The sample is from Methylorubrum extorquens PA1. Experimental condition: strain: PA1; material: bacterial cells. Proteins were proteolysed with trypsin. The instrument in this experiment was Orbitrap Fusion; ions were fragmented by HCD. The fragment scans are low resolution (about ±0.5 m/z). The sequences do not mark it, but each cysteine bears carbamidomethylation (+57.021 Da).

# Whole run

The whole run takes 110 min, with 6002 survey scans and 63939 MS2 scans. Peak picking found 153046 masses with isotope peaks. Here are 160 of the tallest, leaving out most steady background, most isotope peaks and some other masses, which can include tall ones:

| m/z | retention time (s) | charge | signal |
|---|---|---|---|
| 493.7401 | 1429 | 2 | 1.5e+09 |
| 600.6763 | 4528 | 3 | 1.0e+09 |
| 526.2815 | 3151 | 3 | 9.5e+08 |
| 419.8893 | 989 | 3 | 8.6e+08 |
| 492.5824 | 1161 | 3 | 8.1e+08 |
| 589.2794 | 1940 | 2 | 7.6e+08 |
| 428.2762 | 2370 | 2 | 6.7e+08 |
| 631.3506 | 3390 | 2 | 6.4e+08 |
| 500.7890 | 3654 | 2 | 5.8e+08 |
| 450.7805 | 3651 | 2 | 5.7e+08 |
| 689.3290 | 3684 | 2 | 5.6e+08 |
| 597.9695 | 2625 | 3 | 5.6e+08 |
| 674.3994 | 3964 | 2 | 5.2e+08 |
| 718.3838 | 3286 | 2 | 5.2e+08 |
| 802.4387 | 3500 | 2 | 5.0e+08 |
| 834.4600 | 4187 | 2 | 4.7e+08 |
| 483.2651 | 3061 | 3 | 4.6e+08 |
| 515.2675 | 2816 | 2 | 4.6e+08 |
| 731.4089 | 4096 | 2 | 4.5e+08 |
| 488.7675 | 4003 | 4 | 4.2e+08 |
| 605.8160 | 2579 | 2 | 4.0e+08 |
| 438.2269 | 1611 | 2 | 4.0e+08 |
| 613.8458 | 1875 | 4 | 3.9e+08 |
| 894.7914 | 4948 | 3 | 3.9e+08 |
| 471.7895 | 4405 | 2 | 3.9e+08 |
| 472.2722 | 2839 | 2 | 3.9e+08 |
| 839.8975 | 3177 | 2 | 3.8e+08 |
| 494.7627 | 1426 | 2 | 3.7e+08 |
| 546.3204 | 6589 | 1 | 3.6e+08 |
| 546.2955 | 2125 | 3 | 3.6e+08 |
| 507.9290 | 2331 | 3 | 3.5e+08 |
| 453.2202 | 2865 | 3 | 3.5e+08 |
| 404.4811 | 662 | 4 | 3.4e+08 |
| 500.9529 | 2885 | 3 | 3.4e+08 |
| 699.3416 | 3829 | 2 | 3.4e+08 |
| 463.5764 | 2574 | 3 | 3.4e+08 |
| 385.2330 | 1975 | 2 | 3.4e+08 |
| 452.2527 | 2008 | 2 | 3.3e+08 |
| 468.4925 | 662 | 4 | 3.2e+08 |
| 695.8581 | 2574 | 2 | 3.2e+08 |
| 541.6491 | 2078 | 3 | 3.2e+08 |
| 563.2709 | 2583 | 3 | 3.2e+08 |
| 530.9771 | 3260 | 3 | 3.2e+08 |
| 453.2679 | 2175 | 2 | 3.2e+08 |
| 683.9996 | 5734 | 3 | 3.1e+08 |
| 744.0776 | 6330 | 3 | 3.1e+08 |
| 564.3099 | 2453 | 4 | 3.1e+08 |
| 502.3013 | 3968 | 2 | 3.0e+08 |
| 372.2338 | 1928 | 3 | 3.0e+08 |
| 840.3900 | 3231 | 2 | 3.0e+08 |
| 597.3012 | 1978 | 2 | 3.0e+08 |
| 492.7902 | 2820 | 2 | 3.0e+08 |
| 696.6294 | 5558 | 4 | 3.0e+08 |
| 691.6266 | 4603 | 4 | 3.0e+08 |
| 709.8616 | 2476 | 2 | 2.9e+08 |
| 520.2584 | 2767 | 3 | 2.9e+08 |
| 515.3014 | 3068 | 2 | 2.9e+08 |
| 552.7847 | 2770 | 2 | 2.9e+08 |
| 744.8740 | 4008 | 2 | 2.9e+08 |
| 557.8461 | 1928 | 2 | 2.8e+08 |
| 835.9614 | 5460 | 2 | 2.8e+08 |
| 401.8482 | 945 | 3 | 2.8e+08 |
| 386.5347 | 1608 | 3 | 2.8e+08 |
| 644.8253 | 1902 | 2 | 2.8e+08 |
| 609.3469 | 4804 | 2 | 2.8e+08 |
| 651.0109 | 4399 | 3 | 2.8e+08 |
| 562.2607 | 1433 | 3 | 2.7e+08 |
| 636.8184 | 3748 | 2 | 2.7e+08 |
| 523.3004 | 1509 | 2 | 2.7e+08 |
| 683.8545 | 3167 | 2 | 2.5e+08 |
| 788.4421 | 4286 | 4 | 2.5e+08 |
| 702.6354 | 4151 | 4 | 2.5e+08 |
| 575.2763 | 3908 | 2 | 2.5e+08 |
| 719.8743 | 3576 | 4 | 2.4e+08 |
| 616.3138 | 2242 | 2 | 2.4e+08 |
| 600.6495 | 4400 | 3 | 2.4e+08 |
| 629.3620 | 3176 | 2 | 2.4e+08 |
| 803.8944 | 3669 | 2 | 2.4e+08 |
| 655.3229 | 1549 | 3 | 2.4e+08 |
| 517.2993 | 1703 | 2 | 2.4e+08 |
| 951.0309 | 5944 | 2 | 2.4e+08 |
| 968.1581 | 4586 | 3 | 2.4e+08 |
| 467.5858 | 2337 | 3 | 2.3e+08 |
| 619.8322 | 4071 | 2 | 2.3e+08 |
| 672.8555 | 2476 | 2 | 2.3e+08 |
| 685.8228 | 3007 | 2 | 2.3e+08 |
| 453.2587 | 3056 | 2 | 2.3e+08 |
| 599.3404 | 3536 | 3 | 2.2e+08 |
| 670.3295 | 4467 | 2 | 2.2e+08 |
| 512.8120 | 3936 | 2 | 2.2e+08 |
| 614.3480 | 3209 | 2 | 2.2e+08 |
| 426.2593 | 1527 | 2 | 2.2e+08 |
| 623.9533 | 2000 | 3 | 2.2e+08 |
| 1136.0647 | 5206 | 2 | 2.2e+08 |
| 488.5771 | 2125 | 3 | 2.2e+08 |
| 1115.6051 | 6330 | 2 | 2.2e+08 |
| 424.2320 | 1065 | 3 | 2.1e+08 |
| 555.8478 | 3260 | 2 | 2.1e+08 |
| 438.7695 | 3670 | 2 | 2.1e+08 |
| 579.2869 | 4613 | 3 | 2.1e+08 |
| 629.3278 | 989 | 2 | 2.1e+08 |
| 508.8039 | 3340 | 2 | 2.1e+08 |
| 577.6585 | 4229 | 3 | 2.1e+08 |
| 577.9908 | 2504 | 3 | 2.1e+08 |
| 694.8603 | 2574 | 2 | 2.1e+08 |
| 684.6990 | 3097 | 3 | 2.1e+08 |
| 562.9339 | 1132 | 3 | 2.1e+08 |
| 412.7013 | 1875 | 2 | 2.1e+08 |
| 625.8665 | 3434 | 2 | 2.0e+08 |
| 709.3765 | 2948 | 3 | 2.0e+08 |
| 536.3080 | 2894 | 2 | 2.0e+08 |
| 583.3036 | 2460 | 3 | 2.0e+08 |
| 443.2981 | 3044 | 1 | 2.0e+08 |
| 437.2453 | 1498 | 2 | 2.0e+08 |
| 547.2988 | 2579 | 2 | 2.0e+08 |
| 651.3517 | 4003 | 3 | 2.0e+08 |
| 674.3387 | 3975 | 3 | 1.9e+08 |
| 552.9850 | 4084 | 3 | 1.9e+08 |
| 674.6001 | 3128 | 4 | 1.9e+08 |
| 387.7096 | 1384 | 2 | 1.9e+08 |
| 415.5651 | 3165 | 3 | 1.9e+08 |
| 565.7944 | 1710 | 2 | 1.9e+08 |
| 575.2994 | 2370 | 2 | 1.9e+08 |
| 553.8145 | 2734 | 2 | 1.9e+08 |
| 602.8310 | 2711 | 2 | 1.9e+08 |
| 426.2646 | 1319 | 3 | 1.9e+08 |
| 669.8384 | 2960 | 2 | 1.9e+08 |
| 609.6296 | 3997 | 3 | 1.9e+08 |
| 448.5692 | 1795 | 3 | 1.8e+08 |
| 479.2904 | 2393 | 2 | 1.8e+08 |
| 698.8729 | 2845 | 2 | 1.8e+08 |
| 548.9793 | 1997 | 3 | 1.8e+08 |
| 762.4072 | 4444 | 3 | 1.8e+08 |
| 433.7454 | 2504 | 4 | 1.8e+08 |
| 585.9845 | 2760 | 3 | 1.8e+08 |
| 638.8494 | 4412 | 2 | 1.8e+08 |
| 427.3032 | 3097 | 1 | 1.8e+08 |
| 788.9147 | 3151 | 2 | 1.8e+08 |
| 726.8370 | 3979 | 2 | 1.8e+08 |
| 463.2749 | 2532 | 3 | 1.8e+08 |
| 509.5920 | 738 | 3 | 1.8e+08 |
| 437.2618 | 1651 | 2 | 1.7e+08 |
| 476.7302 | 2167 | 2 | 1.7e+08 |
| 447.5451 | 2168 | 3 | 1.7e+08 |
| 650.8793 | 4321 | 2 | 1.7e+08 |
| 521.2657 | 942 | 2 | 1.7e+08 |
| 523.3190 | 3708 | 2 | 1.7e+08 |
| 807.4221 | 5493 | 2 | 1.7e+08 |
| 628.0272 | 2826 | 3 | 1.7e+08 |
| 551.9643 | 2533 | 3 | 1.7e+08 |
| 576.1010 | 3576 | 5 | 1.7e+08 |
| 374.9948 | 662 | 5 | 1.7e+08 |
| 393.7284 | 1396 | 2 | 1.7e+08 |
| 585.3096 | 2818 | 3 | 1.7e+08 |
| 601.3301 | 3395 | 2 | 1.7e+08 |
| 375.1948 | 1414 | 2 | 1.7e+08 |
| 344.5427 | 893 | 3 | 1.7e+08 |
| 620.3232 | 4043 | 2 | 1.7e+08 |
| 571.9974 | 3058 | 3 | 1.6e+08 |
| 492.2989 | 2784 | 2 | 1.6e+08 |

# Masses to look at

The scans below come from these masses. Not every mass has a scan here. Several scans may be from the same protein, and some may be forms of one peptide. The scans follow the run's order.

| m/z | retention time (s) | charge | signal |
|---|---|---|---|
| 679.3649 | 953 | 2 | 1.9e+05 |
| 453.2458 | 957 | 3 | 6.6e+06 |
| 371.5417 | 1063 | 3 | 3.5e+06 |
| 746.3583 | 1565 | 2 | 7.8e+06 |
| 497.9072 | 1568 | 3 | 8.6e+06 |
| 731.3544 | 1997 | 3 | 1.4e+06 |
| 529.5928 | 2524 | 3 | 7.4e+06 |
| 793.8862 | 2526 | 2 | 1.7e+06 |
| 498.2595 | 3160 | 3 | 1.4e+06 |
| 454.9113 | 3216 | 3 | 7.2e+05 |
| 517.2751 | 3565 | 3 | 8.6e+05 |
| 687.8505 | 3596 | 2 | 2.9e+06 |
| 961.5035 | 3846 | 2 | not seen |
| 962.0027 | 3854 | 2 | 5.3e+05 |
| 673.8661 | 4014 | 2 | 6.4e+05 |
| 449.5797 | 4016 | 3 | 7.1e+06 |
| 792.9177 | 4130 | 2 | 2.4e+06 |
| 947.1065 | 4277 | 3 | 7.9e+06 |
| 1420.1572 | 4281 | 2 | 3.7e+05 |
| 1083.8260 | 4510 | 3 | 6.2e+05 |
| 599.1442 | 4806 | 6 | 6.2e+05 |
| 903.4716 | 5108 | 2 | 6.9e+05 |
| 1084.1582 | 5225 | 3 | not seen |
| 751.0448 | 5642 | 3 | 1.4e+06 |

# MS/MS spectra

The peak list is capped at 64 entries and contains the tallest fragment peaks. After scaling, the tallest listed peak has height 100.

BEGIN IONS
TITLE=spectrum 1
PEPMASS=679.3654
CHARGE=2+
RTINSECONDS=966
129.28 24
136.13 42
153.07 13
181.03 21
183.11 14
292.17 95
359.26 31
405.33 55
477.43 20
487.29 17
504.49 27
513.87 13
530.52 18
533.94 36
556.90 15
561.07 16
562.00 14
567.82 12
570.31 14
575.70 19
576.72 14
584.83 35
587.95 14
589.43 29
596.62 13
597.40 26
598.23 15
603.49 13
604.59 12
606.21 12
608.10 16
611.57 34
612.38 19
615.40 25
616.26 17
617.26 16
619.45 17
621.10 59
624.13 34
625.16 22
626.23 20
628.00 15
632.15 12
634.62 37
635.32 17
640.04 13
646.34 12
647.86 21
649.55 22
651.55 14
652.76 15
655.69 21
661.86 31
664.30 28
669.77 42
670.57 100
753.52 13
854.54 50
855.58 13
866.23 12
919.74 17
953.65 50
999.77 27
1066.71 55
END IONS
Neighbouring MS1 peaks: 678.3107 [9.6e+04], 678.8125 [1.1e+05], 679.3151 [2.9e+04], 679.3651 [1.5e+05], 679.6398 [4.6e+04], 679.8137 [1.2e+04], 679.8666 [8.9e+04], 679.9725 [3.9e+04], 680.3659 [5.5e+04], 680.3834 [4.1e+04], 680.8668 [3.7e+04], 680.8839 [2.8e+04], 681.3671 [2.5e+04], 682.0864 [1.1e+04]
Leading candidate: YQIVTEHKPSR (prob. 0.99)
Matched peaks: b2 292.17; y3 359.26; b3 405.33; y8 2+ 477.43; y4 or b4-NH3 487.29; b4 504.49; y9 2+ 533.94; y5 624.13; parent-H2O 2+ 670.57; y6 753.52; y7 854.54; y7 iso1 855.58; y8 953.65; b8 999.77; y9 1066.71

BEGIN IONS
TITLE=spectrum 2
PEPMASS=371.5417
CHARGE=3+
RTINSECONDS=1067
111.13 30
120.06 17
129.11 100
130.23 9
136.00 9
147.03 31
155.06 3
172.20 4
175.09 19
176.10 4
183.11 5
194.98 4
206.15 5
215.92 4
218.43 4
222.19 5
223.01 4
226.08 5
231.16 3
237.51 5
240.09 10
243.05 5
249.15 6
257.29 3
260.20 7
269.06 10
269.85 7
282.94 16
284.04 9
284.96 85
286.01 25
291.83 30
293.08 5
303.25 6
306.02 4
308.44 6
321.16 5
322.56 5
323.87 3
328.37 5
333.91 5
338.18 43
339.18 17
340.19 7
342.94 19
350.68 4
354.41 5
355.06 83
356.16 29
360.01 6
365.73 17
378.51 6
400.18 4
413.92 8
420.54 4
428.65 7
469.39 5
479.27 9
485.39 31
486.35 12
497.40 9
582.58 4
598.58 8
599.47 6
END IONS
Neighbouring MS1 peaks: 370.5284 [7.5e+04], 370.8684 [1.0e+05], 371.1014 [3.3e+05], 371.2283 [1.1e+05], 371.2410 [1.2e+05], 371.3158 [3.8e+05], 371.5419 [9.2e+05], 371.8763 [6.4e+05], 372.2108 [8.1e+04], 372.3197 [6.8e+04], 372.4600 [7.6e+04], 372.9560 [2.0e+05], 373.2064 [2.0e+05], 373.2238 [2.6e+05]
Leading candidate: EKKELFYR (prob. 0.60)
Matched peaks: F immonium 120.06; Y immonium 136.00; y1 175.09; y2 338.18; parent-H2O 3+ 365.73; y3 485.39; y3 iso1 486.35; b4-H2O 497.40; y4 598.58

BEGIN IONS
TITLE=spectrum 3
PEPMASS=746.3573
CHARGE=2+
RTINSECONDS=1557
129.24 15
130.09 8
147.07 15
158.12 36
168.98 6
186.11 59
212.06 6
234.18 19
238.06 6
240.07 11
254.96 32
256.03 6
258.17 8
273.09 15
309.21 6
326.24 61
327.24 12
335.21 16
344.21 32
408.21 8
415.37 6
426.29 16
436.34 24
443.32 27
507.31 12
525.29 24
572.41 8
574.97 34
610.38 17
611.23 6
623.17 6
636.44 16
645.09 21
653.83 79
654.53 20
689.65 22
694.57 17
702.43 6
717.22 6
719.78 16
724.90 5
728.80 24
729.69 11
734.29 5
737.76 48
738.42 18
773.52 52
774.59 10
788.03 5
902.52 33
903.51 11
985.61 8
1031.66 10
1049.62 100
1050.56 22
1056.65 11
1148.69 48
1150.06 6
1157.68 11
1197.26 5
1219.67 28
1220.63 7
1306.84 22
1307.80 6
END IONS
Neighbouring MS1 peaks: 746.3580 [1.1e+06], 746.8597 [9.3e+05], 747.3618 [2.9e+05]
Leading candidate: NASAVFEHEATTSK (prob. 0.99)
Matched peaks: y1-H2O 129.24; y1 147.07; a2 158.12; b2 186.11; y2 234.18; b3 273.09; b4-H2O 326.24; y3 335.21; b4 344.21; a5 415.37; b5-NH3 426.29; y4 436.34; b5 443.32; y5 507.31; y9 2+ 525.29; b6-H2O 572.41; y10 2+ 574.97; y11 2+ 610.38; y6 636.44; y12-H2O 2+ 645.09; y12 2+ 653.83; y13 2+ 689.65; b7-NH3 702.43; parent-H2O 2+ 737.76; y7 773.52; y7 iso1 774.59; y8 902.52; y8 iso1 903.51; b9 985.61; y9-H2O 1031.66; y9 1049.62; y9 iso1 1050.56; b10 1056.65; y10 1148.69; b11 1157.68; y11 1219.67; y11 iso1 1220.63; y12 1306.84; y12 iso1 1307.80

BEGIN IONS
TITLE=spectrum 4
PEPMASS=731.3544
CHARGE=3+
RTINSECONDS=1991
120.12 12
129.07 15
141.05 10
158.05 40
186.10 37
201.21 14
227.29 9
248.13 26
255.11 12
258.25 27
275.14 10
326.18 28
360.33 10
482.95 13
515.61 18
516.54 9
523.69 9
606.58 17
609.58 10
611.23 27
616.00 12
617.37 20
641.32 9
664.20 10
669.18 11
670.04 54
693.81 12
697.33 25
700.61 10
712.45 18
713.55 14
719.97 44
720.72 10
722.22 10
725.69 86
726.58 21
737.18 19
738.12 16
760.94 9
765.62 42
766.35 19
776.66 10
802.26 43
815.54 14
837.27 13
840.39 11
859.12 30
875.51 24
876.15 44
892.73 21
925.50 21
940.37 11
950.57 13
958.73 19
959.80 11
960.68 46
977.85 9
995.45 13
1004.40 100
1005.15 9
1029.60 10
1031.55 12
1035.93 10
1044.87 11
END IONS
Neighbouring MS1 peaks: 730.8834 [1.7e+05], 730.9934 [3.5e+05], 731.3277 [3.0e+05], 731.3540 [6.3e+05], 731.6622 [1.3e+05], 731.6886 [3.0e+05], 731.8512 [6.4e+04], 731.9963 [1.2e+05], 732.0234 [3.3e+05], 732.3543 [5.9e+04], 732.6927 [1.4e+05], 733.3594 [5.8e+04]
Compared with scan 3, this peptide measures about 700.34 Da heavier. Recurring here: scan 3's b2. Shifted by that mass, divided by the ion's charge: scan 3's y9 2+ to 875.51 (y15 2+ here), y11 2+ to 960.68 (y17 2+ here), y12 2+ to 1004.40 (y18 2+ here).
Leading candidate: NASAVFEHEATTSKISEDQK (prob. 0.99)
Matched peaks: F immonium 120.12; a2 158.05; b2 186.10; b3-H2O 255.11; y2 275.14; b4-H2O 326.18; y6 2+ or b7 2+ 360.33; y12 2+ 669.18; y18 3+ 670.04; parent-H2O 3+ 725.69; y14 2+ 802.26; b16 2+ 837.27; y15 2+ 875.51; b18-H2O 2+ 950.57; y17 2+ 960.68; y18 2+ 1004.40

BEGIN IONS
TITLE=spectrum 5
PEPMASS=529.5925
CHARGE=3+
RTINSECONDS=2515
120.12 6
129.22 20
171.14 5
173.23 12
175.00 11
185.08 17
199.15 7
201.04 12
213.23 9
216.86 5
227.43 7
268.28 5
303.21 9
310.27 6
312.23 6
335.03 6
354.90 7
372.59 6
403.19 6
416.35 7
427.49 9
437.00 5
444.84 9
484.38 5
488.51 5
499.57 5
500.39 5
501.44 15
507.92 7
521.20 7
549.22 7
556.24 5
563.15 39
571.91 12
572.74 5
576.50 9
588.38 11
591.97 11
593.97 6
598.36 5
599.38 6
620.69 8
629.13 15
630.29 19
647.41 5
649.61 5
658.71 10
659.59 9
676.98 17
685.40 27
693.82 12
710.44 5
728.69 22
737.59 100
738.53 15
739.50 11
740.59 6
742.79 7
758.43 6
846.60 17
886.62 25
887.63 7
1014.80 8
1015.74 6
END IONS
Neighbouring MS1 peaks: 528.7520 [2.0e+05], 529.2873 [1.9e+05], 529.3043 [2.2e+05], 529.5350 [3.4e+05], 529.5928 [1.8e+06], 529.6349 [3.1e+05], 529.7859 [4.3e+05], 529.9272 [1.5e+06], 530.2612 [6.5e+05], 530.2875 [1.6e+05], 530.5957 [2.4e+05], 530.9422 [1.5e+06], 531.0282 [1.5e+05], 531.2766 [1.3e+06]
Leading candidate: ISEDQKFYCLQR (prob. 0.99)
Matched peaks: F immonium 120.12; a2 173.23; y1 175.00; b2 201.04; y2 303.21; b3-H2O 312.23; y3 416.35; y7 2+ 507.92; b5-NH3 556.24; y8-H2O 2+ or y8-NH3 2+ 563.15; y8 2+ 571.91; y4 576.50; y9 2+ 629.13; y10 2+ 693.82; y11 2+ 737.59; y6 886.62; y6 iso1 887.63

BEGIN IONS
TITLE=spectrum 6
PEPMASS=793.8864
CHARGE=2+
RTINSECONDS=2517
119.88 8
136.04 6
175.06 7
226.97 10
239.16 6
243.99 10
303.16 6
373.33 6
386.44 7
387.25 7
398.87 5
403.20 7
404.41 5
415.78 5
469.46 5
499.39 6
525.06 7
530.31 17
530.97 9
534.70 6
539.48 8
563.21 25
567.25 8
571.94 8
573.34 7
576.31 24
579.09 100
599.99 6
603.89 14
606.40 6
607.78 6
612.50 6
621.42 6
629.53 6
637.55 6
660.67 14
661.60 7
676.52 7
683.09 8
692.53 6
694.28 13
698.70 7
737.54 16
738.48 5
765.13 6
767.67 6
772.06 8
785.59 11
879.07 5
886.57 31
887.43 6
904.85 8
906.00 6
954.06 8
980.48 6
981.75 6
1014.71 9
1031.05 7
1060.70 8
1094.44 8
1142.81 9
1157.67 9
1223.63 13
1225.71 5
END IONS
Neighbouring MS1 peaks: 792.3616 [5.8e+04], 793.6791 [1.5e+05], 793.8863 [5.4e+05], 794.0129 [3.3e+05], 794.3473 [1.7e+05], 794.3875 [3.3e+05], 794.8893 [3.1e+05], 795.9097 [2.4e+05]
The same neutral mass as scan 5, at another charge and at about the same time. The peaks in common include scan 5's y1, y2, y4, y6, y8 2+, y9 2+, y10 2+ and y11 2+.
Leading candidate: ISEDQKFYCLQR (prob. 0.99)
Matched peaks: y1 175.06; y2 303.16; y8 2+ 571.94; b5 573.34; y4 576.31; y9 2+ 629.53; y10 2+ 694.28; y11 2+ 737.54; y6 886.57; y6 iso1 887.43; y7 1014.71; y8 1142.81

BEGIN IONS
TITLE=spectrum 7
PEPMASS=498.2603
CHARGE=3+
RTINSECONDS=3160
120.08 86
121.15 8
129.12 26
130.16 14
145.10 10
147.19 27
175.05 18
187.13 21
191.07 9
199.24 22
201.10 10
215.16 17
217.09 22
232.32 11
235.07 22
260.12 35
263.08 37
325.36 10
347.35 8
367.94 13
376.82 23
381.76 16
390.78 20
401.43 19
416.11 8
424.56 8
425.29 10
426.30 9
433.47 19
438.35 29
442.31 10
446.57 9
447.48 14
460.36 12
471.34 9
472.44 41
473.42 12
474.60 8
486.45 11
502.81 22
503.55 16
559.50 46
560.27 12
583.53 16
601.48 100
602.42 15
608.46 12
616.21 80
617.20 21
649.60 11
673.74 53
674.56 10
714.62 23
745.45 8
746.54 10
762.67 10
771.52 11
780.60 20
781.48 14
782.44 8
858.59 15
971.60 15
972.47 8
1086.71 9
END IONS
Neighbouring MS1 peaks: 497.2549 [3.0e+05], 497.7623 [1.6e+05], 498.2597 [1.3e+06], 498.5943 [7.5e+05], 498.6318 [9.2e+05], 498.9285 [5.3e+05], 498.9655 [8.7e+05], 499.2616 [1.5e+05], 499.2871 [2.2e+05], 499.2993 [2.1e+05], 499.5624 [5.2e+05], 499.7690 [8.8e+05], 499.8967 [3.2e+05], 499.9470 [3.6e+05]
Leading candidate: FDLIEGRSDAELK (prob. 0.99)
Matched peaks: F immonium 120.08; y1-H2O 129.12; y1 147.19; a2 235.07; y2 260.12; b2 263.08; b7 2+ 416.11; y8 2+ 438.35; y4-H2O 442.31; y4 460.36; b4-H2O 471.34; y9 2+ 502.81; y10 2+ 559.50; b11-H2O 2+ 608.46; y11 2+ 616.21; b12 2+ or y12 2+ 673.74

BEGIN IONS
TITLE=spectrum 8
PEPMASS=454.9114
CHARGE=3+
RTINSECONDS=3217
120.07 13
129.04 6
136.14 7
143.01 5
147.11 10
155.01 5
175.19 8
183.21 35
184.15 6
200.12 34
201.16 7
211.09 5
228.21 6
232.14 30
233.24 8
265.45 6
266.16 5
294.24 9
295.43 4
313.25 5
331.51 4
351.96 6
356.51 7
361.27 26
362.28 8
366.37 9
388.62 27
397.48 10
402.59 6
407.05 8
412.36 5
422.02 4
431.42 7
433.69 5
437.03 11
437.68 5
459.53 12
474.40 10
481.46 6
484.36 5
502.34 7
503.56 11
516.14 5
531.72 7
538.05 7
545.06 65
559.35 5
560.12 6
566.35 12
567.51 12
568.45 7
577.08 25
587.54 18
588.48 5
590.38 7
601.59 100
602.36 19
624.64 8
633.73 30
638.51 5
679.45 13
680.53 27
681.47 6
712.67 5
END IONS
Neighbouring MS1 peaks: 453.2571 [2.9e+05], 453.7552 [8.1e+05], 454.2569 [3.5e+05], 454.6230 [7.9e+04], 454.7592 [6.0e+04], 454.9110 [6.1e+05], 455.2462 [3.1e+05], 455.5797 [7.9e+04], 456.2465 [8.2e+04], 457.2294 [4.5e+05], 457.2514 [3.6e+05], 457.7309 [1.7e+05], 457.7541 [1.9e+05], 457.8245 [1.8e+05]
Leading candidate: PLM(+15.99)RFDLIEGR (prob. 0.99)
Matched peaks: F immonium 120.07; y1 175.19; a2 183.21; b2 211.09; y2 232.14; y5 2+ 294.24; y6 2+ 351.96; y3 361.27; y3 iso1 362.28; b6 2+ 388.62; y4 474.40; y8 2+ 503.56; b9 2+ 566.35; y9 2+ 577.08; y5 587.54; y5 iso1 588.48; y10 2+ 633.73

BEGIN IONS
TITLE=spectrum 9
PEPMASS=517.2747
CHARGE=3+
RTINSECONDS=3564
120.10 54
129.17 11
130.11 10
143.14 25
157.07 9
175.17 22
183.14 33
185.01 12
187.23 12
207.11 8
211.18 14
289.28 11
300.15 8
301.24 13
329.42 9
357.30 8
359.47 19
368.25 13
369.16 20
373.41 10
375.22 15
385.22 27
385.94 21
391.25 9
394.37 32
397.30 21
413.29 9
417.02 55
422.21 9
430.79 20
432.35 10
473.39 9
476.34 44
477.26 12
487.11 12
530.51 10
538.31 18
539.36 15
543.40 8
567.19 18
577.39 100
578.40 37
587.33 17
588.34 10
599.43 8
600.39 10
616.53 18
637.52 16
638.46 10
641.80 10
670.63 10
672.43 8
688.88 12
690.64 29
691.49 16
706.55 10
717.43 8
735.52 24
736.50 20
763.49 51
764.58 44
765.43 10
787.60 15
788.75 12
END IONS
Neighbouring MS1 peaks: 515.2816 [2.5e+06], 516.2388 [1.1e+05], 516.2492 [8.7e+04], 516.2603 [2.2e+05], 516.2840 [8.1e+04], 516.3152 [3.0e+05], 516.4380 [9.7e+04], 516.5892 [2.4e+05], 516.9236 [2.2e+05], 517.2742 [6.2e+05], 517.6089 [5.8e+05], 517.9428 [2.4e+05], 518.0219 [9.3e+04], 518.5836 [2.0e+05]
Leading candidate: WREGSFPLTTSLR (prob. 0.95)
Matched peaks: F immonium 120.10; y1 175.17; y3-H2O 357.30; y3 375.22; y7 2+ 394.37; b7 2+ 430.79; y4 476.34; y4 iso1 477.26; y5 577.39; y5 iso1 578.40; y6-H2O 672.43; b6 763.49; y7 787.60

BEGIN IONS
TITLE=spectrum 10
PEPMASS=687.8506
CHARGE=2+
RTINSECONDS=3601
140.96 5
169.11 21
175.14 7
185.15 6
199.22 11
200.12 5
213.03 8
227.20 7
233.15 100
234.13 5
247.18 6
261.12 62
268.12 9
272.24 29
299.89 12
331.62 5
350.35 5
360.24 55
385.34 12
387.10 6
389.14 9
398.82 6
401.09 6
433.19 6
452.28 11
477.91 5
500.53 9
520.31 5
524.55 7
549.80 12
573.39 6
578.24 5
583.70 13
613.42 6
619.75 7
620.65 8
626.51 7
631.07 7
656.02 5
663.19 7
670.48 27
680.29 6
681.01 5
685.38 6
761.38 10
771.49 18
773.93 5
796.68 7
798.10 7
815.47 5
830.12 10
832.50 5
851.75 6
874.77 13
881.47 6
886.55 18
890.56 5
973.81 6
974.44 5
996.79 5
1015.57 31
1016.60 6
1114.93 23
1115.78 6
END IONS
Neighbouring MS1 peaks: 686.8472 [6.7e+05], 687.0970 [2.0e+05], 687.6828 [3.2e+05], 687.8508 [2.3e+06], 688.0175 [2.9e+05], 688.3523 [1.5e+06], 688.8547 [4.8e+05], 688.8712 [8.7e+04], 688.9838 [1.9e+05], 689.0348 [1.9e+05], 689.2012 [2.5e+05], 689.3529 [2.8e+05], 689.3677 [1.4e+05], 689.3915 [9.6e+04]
Leading candidate: M(+15.99)IVEDTGLDIPR (prob. 0.99)
Matched peaks: y1 175.14; a2 233.15; b2 261.12; y2 272.24; b3 360.24; y3 385.34; y4 500.53; y5 613.42; y6 670.48; y7 771.49; y8 886.55; y9 1015.57; y9 iso1 1016.60

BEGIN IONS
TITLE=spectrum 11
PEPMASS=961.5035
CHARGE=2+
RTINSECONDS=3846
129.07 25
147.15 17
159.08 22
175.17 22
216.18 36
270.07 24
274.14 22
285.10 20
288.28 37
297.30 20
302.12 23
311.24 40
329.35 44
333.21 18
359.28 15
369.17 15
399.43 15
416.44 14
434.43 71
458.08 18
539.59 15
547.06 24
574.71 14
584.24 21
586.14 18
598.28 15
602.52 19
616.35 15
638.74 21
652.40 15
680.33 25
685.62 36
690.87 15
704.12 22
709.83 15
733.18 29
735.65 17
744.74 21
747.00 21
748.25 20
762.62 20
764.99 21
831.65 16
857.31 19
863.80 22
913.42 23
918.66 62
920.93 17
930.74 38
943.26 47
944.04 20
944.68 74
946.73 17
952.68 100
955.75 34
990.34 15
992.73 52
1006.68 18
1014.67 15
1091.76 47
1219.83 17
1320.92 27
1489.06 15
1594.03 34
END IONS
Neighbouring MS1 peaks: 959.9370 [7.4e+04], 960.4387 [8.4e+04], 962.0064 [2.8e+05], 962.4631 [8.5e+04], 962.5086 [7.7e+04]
Leading candidate: SKISWTQVETGSAITWK (prob. 0.99)
Matched peaks: b2 216.18; b3 329.35; b4-NH3 399.43; b4 416.44; y3 434.43; b5 602.52; b6-H2O 685.62; y7 762.62; b7 831.65; y8 863.80; b8 930.74; parent-H2O 2+ 952.68; y9 992.73; y10 1091.76; y11 1219.83; y12 1320.92; b14 1489.06; y14 1594.03

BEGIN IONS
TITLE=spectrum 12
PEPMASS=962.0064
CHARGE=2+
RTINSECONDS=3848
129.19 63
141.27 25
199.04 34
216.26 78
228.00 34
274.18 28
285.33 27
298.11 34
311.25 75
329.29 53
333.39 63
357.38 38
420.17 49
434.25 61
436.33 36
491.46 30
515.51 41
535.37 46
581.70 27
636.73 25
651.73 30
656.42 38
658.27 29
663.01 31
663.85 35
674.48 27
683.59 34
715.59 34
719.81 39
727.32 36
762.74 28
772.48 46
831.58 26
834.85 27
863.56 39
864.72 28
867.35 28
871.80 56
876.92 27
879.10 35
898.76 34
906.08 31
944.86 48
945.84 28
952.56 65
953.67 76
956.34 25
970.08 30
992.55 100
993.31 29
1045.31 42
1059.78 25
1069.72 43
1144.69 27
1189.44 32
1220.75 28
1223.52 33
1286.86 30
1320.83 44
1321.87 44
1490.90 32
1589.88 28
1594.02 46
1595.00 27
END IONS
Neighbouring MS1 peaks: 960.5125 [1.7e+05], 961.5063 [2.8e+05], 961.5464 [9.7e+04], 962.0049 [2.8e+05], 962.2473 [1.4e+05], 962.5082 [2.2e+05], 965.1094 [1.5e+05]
Leading candidate: SKISWTQVETGSAITWK picked at isotope +1 (prob. 0.99)
Matched peaks: y1-H2O 129.19; b2 216.26; b3-H2O 311.25; b3 329.29; y2 333.39; y3 434.25; y7 762.74; b7 831.58; y8 863.56; parent-H2O 2+ 952.56; y9 992.55; b9 1059.78; b12-H2O 1286.86; y12 1320.83; y12 iso1 1321.87; b15 1589.88; y14 1594.02; y14 iso1 1595.00

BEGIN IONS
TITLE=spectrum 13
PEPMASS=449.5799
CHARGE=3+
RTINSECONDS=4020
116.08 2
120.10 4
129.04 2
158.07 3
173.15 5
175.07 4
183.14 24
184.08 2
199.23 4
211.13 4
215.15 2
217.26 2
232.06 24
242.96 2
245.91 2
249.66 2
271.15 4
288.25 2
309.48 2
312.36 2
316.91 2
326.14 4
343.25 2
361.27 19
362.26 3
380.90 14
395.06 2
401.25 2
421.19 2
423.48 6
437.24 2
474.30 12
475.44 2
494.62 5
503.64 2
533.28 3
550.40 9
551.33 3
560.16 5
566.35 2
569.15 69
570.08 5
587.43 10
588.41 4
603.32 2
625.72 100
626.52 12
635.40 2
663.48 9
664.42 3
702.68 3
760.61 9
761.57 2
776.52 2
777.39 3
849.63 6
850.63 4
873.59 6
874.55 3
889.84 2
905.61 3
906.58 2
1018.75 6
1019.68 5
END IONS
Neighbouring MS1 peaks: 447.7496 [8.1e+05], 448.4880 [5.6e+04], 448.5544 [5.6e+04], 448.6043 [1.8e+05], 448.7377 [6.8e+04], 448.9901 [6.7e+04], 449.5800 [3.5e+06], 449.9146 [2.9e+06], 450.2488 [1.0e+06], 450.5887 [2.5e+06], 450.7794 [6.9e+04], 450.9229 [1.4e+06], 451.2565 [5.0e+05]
Compared with scan 8, the neutral mass is about 15.99 Da lighter. The peaks in common include that scan's b2, y1, y2, y3, y4, y5 and y8 2+. Shifted by that mass, divided by the ion's charge: that scan's b6 2+ to 380.90, y9 2+ to 569.15, y10 2+ to 625.72.
Leading candidate: PLMRFDLIEGR (prob. 0.99)
Matched peaks: F immonium 120.10; y1 175.07; a2 183.14; b2 211.13; y2-NH3 215.15; y2 232.06; y3 361.27; y3 iso1 362.26; b6 2+ 380.90; y4 474.30; y4 iso1 475.44; y8 2+ 503.64; y9 2+ 569.15; y5 587.43; y5 iso1 588.41; y10 2+ 625.72; b6 760.61; b6 iso1 761.57; y7 849.63; b7 873.59; b7 iso1 874.55

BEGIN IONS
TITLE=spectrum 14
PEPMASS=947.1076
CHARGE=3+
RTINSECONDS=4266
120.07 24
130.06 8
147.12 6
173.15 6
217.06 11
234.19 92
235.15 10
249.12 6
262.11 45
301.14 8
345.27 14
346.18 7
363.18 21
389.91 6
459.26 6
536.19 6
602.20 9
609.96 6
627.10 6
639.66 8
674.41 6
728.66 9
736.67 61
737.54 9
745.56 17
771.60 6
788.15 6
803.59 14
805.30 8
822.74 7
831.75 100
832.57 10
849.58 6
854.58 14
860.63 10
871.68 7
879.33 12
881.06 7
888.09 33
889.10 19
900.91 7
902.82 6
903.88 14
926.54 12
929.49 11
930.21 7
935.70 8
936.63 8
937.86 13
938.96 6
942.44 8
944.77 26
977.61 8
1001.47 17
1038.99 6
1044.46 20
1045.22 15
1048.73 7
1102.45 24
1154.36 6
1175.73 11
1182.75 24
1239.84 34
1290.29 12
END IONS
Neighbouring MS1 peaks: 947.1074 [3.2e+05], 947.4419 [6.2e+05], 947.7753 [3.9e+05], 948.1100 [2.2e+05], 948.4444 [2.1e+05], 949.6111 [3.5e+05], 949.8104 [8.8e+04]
Leading candidate: NFTNCDSLLIGDQCGAHTVPYIESK (prob. 0.99)
Matched peaks: F immonium 120.07; y1-NH3 130.06; y1 147.12; y2-NH3 217.06; y2 234.19; b2 262.11; y3-H2O or b3-H2O 345.27; y3 or b3 363.18; y13 2+ 745.56; y15 2+ 831.75; y16 2+ 888.09; y17-H2O 2+ 935.70; y17 2+ 944.77; y18 2+ 1001.47; y19 2+ 1044.46; y20 2+ 1102.45; b21 2+ 1182.75

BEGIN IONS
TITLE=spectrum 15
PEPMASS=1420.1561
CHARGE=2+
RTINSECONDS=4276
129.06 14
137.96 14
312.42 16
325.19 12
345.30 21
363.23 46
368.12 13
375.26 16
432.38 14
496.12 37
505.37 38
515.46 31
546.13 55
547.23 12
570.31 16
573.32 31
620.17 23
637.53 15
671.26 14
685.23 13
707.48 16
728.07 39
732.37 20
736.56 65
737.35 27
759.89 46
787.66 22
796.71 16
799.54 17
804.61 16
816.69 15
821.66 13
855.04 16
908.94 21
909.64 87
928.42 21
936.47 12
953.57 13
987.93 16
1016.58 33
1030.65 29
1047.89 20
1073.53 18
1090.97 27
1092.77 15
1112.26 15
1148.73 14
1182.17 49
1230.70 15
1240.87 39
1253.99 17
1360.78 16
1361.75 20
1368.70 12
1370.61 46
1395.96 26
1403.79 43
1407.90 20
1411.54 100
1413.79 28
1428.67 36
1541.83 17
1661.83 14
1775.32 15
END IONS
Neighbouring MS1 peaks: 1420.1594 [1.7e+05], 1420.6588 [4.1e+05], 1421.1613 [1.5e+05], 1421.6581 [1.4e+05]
Leading candidate: NFTNCDSLLIGDQCGAHTVPYIESK (prob. 0.90)
Matched peaks: y1-H2O 129.06; b3-H2O or y3-H2O 345.30; y3 or b3 363.23; b5-NH3 620.17; b5 637.53; y6 736.56; y8 936.47; y9 1073.53; y21 2+ 1182.17; y12 1361.75; parent-H2O 2+ 1411.54; y15 1661.83

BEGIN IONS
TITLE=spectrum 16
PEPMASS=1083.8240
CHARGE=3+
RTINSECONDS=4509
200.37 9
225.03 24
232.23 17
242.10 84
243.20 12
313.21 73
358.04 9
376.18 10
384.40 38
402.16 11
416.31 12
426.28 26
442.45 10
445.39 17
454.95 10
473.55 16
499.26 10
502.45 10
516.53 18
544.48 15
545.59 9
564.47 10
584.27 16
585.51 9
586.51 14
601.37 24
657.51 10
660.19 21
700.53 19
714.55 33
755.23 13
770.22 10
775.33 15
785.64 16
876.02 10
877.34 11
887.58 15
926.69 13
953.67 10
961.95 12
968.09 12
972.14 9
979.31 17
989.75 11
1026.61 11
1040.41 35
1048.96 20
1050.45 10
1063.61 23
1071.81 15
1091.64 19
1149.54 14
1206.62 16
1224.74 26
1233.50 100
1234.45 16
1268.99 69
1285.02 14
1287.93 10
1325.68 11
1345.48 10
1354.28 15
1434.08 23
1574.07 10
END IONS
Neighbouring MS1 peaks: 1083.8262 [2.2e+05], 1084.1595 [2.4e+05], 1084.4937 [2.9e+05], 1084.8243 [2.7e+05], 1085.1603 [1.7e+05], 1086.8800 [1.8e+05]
Leading candidate: LQAACGIAPADVM(+15.99)VSTVENTDEDWSFGHGR (prob. 0.99)
Matched peaks: y2 232.23; b2 242.10; b3 313.21; b4 384.40; y4 426.28; b5 544.48; b6 601.37; y6 660.19; b7 714.55; b8 785.64; b10 953.67; b21-H2O 2+ 1071.81; y19 2+ 1091.64; y22 2+ 1233.50; y23 2+ 1268.99; y26 2+ 1434.08

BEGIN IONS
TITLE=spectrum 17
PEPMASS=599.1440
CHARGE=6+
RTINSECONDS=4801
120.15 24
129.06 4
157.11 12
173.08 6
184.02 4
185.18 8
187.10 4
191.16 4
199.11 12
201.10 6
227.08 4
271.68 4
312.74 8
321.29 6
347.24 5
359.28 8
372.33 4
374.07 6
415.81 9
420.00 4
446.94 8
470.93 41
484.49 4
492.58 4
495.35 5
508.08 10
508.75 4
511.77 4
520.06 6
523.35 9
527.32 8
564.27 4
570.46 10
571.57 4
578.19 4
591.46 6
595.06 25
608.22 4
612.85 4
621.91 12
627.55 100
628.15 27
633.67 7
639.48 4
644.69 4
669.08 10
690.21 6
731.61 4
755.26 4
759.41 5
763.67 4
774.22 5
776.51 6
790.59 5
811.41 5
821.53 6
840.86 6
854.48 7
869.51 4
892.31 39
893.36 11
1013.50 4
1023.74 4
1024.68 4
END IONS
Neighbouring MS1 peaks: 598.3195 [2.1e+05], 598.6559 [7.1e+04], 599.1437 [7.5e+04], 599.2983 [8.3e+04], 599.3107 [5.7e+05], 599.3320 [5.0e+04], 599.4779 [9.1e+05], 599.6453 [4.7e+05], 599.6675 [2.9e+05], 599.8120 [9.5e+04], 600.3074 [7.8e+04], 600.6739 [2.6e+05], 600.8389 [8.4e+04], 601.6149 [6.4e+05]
Leading candidate: ALLDAAHEAMLEAFQVPPGDRYQIVTEHKPSR (prob. 0.90)
Matched peaks: F immonium 120.15; a2 or y1-H2O 157.11; b2 185.18; y5 2+ 312.74; y3 359.28; b9 2+ 446.94; b5 484.49; y16 3+ 627.55; b13 2+ 669.08; b8 821.53; y7 854.48; b9 or y15 2+ 892.31

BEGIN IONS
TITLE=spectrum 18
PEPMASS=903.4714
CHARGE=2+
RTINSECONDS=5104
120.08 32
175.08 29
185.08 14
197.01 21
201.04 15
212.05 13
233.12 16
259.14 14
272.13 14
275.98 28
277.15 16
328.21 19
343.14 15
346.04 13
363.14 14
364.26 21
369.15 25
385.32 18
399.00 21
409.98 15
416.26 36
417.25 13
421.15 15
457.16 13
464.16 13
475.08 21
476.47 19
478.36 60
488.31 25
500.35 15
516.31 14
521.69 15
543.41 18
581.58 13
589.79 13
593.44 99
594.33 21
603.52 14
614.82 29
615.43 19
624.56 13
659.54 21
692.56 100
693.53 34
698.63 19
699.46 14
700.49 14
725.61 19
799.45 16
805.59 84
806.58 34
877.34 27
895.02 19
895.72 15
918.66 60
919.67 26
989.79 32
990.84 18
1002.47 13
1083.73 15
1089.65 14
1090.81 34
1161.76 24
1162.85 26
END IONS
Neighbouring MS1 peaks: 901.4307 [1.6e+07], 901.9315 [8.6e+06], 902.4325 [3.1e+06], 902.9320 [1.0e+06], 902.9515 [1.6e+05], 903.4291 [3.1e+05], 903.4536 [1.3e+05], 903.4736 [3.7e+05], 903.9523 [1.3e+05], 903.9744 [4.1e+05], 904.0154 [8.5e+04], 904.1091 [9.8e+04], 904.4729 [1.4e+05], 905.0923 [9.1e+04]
Leading candidate: GLSEEEATALIVN(+0.98)GFVR (prob. 0.99)
Matched peaks: F immonium 120.08; y4 478.36; a5 488.31; b5 516.31; y11 2+ 581.58; y5 593.44; y5 iso1 594.33; y6 692.56; y6 iso1 693.53; b8-H2O 799.45; y7 805.59; y7 iso1 806.58; y8 918.66; y8 iso1 919.67; y9 989.79; y9 iso1 990.84; y10 1090.81; y11 1161.76

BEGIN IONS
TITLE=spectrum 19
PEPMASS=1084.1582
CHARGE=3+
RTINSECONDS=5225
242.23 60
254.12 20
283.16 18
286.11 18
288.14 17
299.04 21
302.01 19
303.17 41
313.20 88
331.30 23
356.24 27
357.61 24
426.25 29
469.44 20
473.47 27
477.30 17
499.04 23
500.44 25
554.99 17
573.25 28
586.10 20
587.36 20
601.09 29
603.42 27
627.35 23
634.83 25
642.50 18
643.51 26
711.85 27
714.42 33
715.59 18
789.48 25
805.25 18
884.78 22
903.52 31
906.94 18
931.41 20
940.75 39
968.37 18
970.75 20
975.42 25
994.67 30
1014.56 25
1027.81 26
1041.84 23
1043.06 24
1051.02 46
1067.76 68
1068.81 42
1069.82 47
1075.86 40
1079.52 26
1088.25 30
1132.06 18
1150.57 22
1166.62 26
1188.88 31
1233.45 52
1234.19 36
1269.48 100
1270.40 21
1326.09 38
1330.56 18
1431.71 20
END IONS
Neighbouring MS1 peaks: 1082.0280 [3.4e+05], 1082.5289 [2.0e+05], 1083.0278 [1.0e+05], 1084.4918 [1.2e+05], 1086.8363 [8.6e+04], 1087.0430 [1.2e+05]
Leading candidate: LQAACGIAPADVM(+15.99)VSTVENTDEDWSFGHGR picked at isotope +1 (prob. 0.75)
Matched peaks: b2 242.23; b3 313.20; a4 356.24; y4 426.25; y5 573.25; y10 2+ 603.42; b7 714.42; b7 iso1 715.59; y17 2+ 968.37; y18 2+ 1041.84; b12-NH3 1150.57; y22 2+ 1233.45

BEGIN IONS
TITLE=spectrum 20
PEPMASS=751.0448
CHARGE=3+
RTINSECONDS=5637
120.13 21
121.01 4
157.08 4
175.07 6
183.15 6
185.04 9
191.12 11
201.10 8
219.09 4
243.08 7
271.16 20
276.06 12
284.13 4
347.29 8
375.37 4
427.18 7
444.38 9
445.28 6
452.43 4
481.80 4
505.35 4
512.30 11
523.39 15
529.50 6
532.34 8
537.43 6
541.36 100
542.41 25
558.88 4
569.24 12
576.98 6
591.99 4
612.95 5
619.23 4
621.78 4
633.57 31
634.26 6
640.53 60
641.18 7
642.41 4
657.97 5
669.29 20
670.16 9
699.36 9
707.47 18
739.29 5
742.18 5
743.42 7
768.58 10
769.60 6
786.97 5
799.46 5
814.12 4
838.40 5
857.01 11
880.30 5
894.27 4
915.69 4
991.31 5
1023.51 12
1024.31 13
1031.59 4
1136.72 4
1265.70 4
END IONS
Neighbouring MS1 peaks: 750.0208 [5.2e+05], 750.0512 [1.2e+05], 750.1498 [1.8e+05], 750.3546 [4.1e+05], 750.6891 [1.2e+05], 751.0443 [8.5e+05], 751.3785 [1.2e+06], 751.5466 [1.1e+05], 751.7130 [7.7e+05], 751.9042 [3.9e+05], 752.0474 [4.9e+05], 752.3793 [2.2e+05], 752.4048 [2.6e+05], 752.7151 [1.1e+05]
Leading candidate: ALLDAAHEAMLEAFQVPPGDR (prob. 0.99)
Matched peaks: F immonium 120.13; b2 185.04; y5 2+ 271.16; y3 347.29; y4 444.38; b10 2+ 512.30; y5-H2O 523.39; b6-H2O 537.43; y5 541.36; y5 iso1 542.41; b11 2+ 569.24; b12 2+ 633.57; y6 640.53; b13 2+ 669.29; y7 768.58; y7 iso1 769.60; y8 915.69; b10 1023.51; b11 1136.72; b12 1265.70

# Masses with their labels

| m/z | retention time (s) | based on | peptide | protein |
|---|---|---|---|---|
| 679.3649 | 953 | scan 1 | YQIVTEHKPSR | Tautomerase family protein (A0A1S1P173) |
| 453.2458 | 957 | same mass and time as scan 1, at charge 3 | YQIVTEHKPSR | Tautomerase family protein (A0A1S1P173) |
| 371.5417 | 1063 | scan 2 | EKKELFYR (uncertain) | Tautomerase family protein (A0A1S1P173), if the peptide is right |
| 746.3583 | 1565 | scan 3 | NASAVFEHEATTSK | sufB |
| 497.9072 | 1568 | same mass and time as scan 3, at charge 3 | NASAVFEHEATTSK | sufB |
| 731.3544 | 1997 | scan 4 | NASAVFEHEATTSKISEDQK | sufB |
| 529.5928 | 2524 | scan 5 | ISEDQKFYCLQR | sufB |
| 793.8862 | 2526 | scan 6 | ISEDQKFYCLQR | sufB |
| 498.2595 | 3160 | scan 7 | FDLIEGRSDAELK | Tautomerase family protein (A0A1S1P173) |
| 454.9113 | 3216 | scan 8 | PLM(+15.99)RFDLIEGR | Tautomerase family protein (A0A1S1P173) |
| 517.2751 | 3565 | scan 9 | WREGSFPLTTSLR | 2-hydroxyacid dehydrogenase (A0AAX3WDZ7) |
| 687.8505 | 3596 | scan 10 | M(+15.99)IVEDTGLDIPR | Tautomerase family protein (A0A1S1P173) |
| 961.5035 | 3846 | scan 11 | SKISWTQVETGSAITWK | sufB |
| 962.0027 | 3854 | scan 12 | SKISWTQVETGSAITWK picked at isotope +1 | sufB |
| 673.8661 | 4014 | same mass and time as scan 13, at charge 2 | PLMRFDLIEGR | Tautomerase family protein (A0A1S1P173) |
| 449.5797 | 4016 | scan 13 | PLMRFDLIEGR | Tautomerase family protein (A0A1S1P173) |
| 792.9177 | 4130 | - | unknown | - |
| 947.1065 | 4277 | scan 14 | NFTNCDSLLIGDQCGAHTVPYIESK | sufB |
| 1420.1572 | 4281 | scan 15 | NFTNCDSLLIGDQCGAHTVPYIESK | sufB |
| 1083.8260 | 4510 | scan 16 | LQAACGIAPADVM(+15.99)VSTVENTDEDWSFGHGR | a variant or close relative of Tautomerase family protein (A0A1S1P173) |
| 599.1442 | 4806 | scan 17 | ALLDAAHEAMLEAFQVPPGDRYQIVTEHKPSR | Tautomerase family protein (A0A1S1P173) |
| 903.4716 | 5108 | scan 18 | GLSEEEATALIVN(+0.98)GFVR | sufB |
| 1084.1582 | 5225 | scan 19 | LQAACGIAPADVM(+15.99)VSTVENTDEDWSFGHGR picked at isotope +1 (uncertain) | a variant or close relative of Tautomerase family protein (A0A1S1P173), if the peptide is right |
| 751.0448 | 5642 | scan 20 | ALLDAAHEAMLEAFQVPPGDR | Tautomerase family protein (A0A1S1P173) |

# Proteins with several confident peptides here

- Scans 1, 7, 8, 10, 13, 16, 17 and 20: 7 peptides of Tautomerase family protein (BK022_19260, A0A1S1P173, Methylorubrum extorquens) or of its close relatives. Scans 2 and 19 may belong here too.
- Scans 3, 4, 5, 6, 11, 12, 14, 15 and 18: 6 peptides of Fe-S cluster assembly protein SufB (sufB, A0AAX3WCG5, Methylorubrum extorquens). These scans cover residues 306-322 and 395-462 of its 489 residues.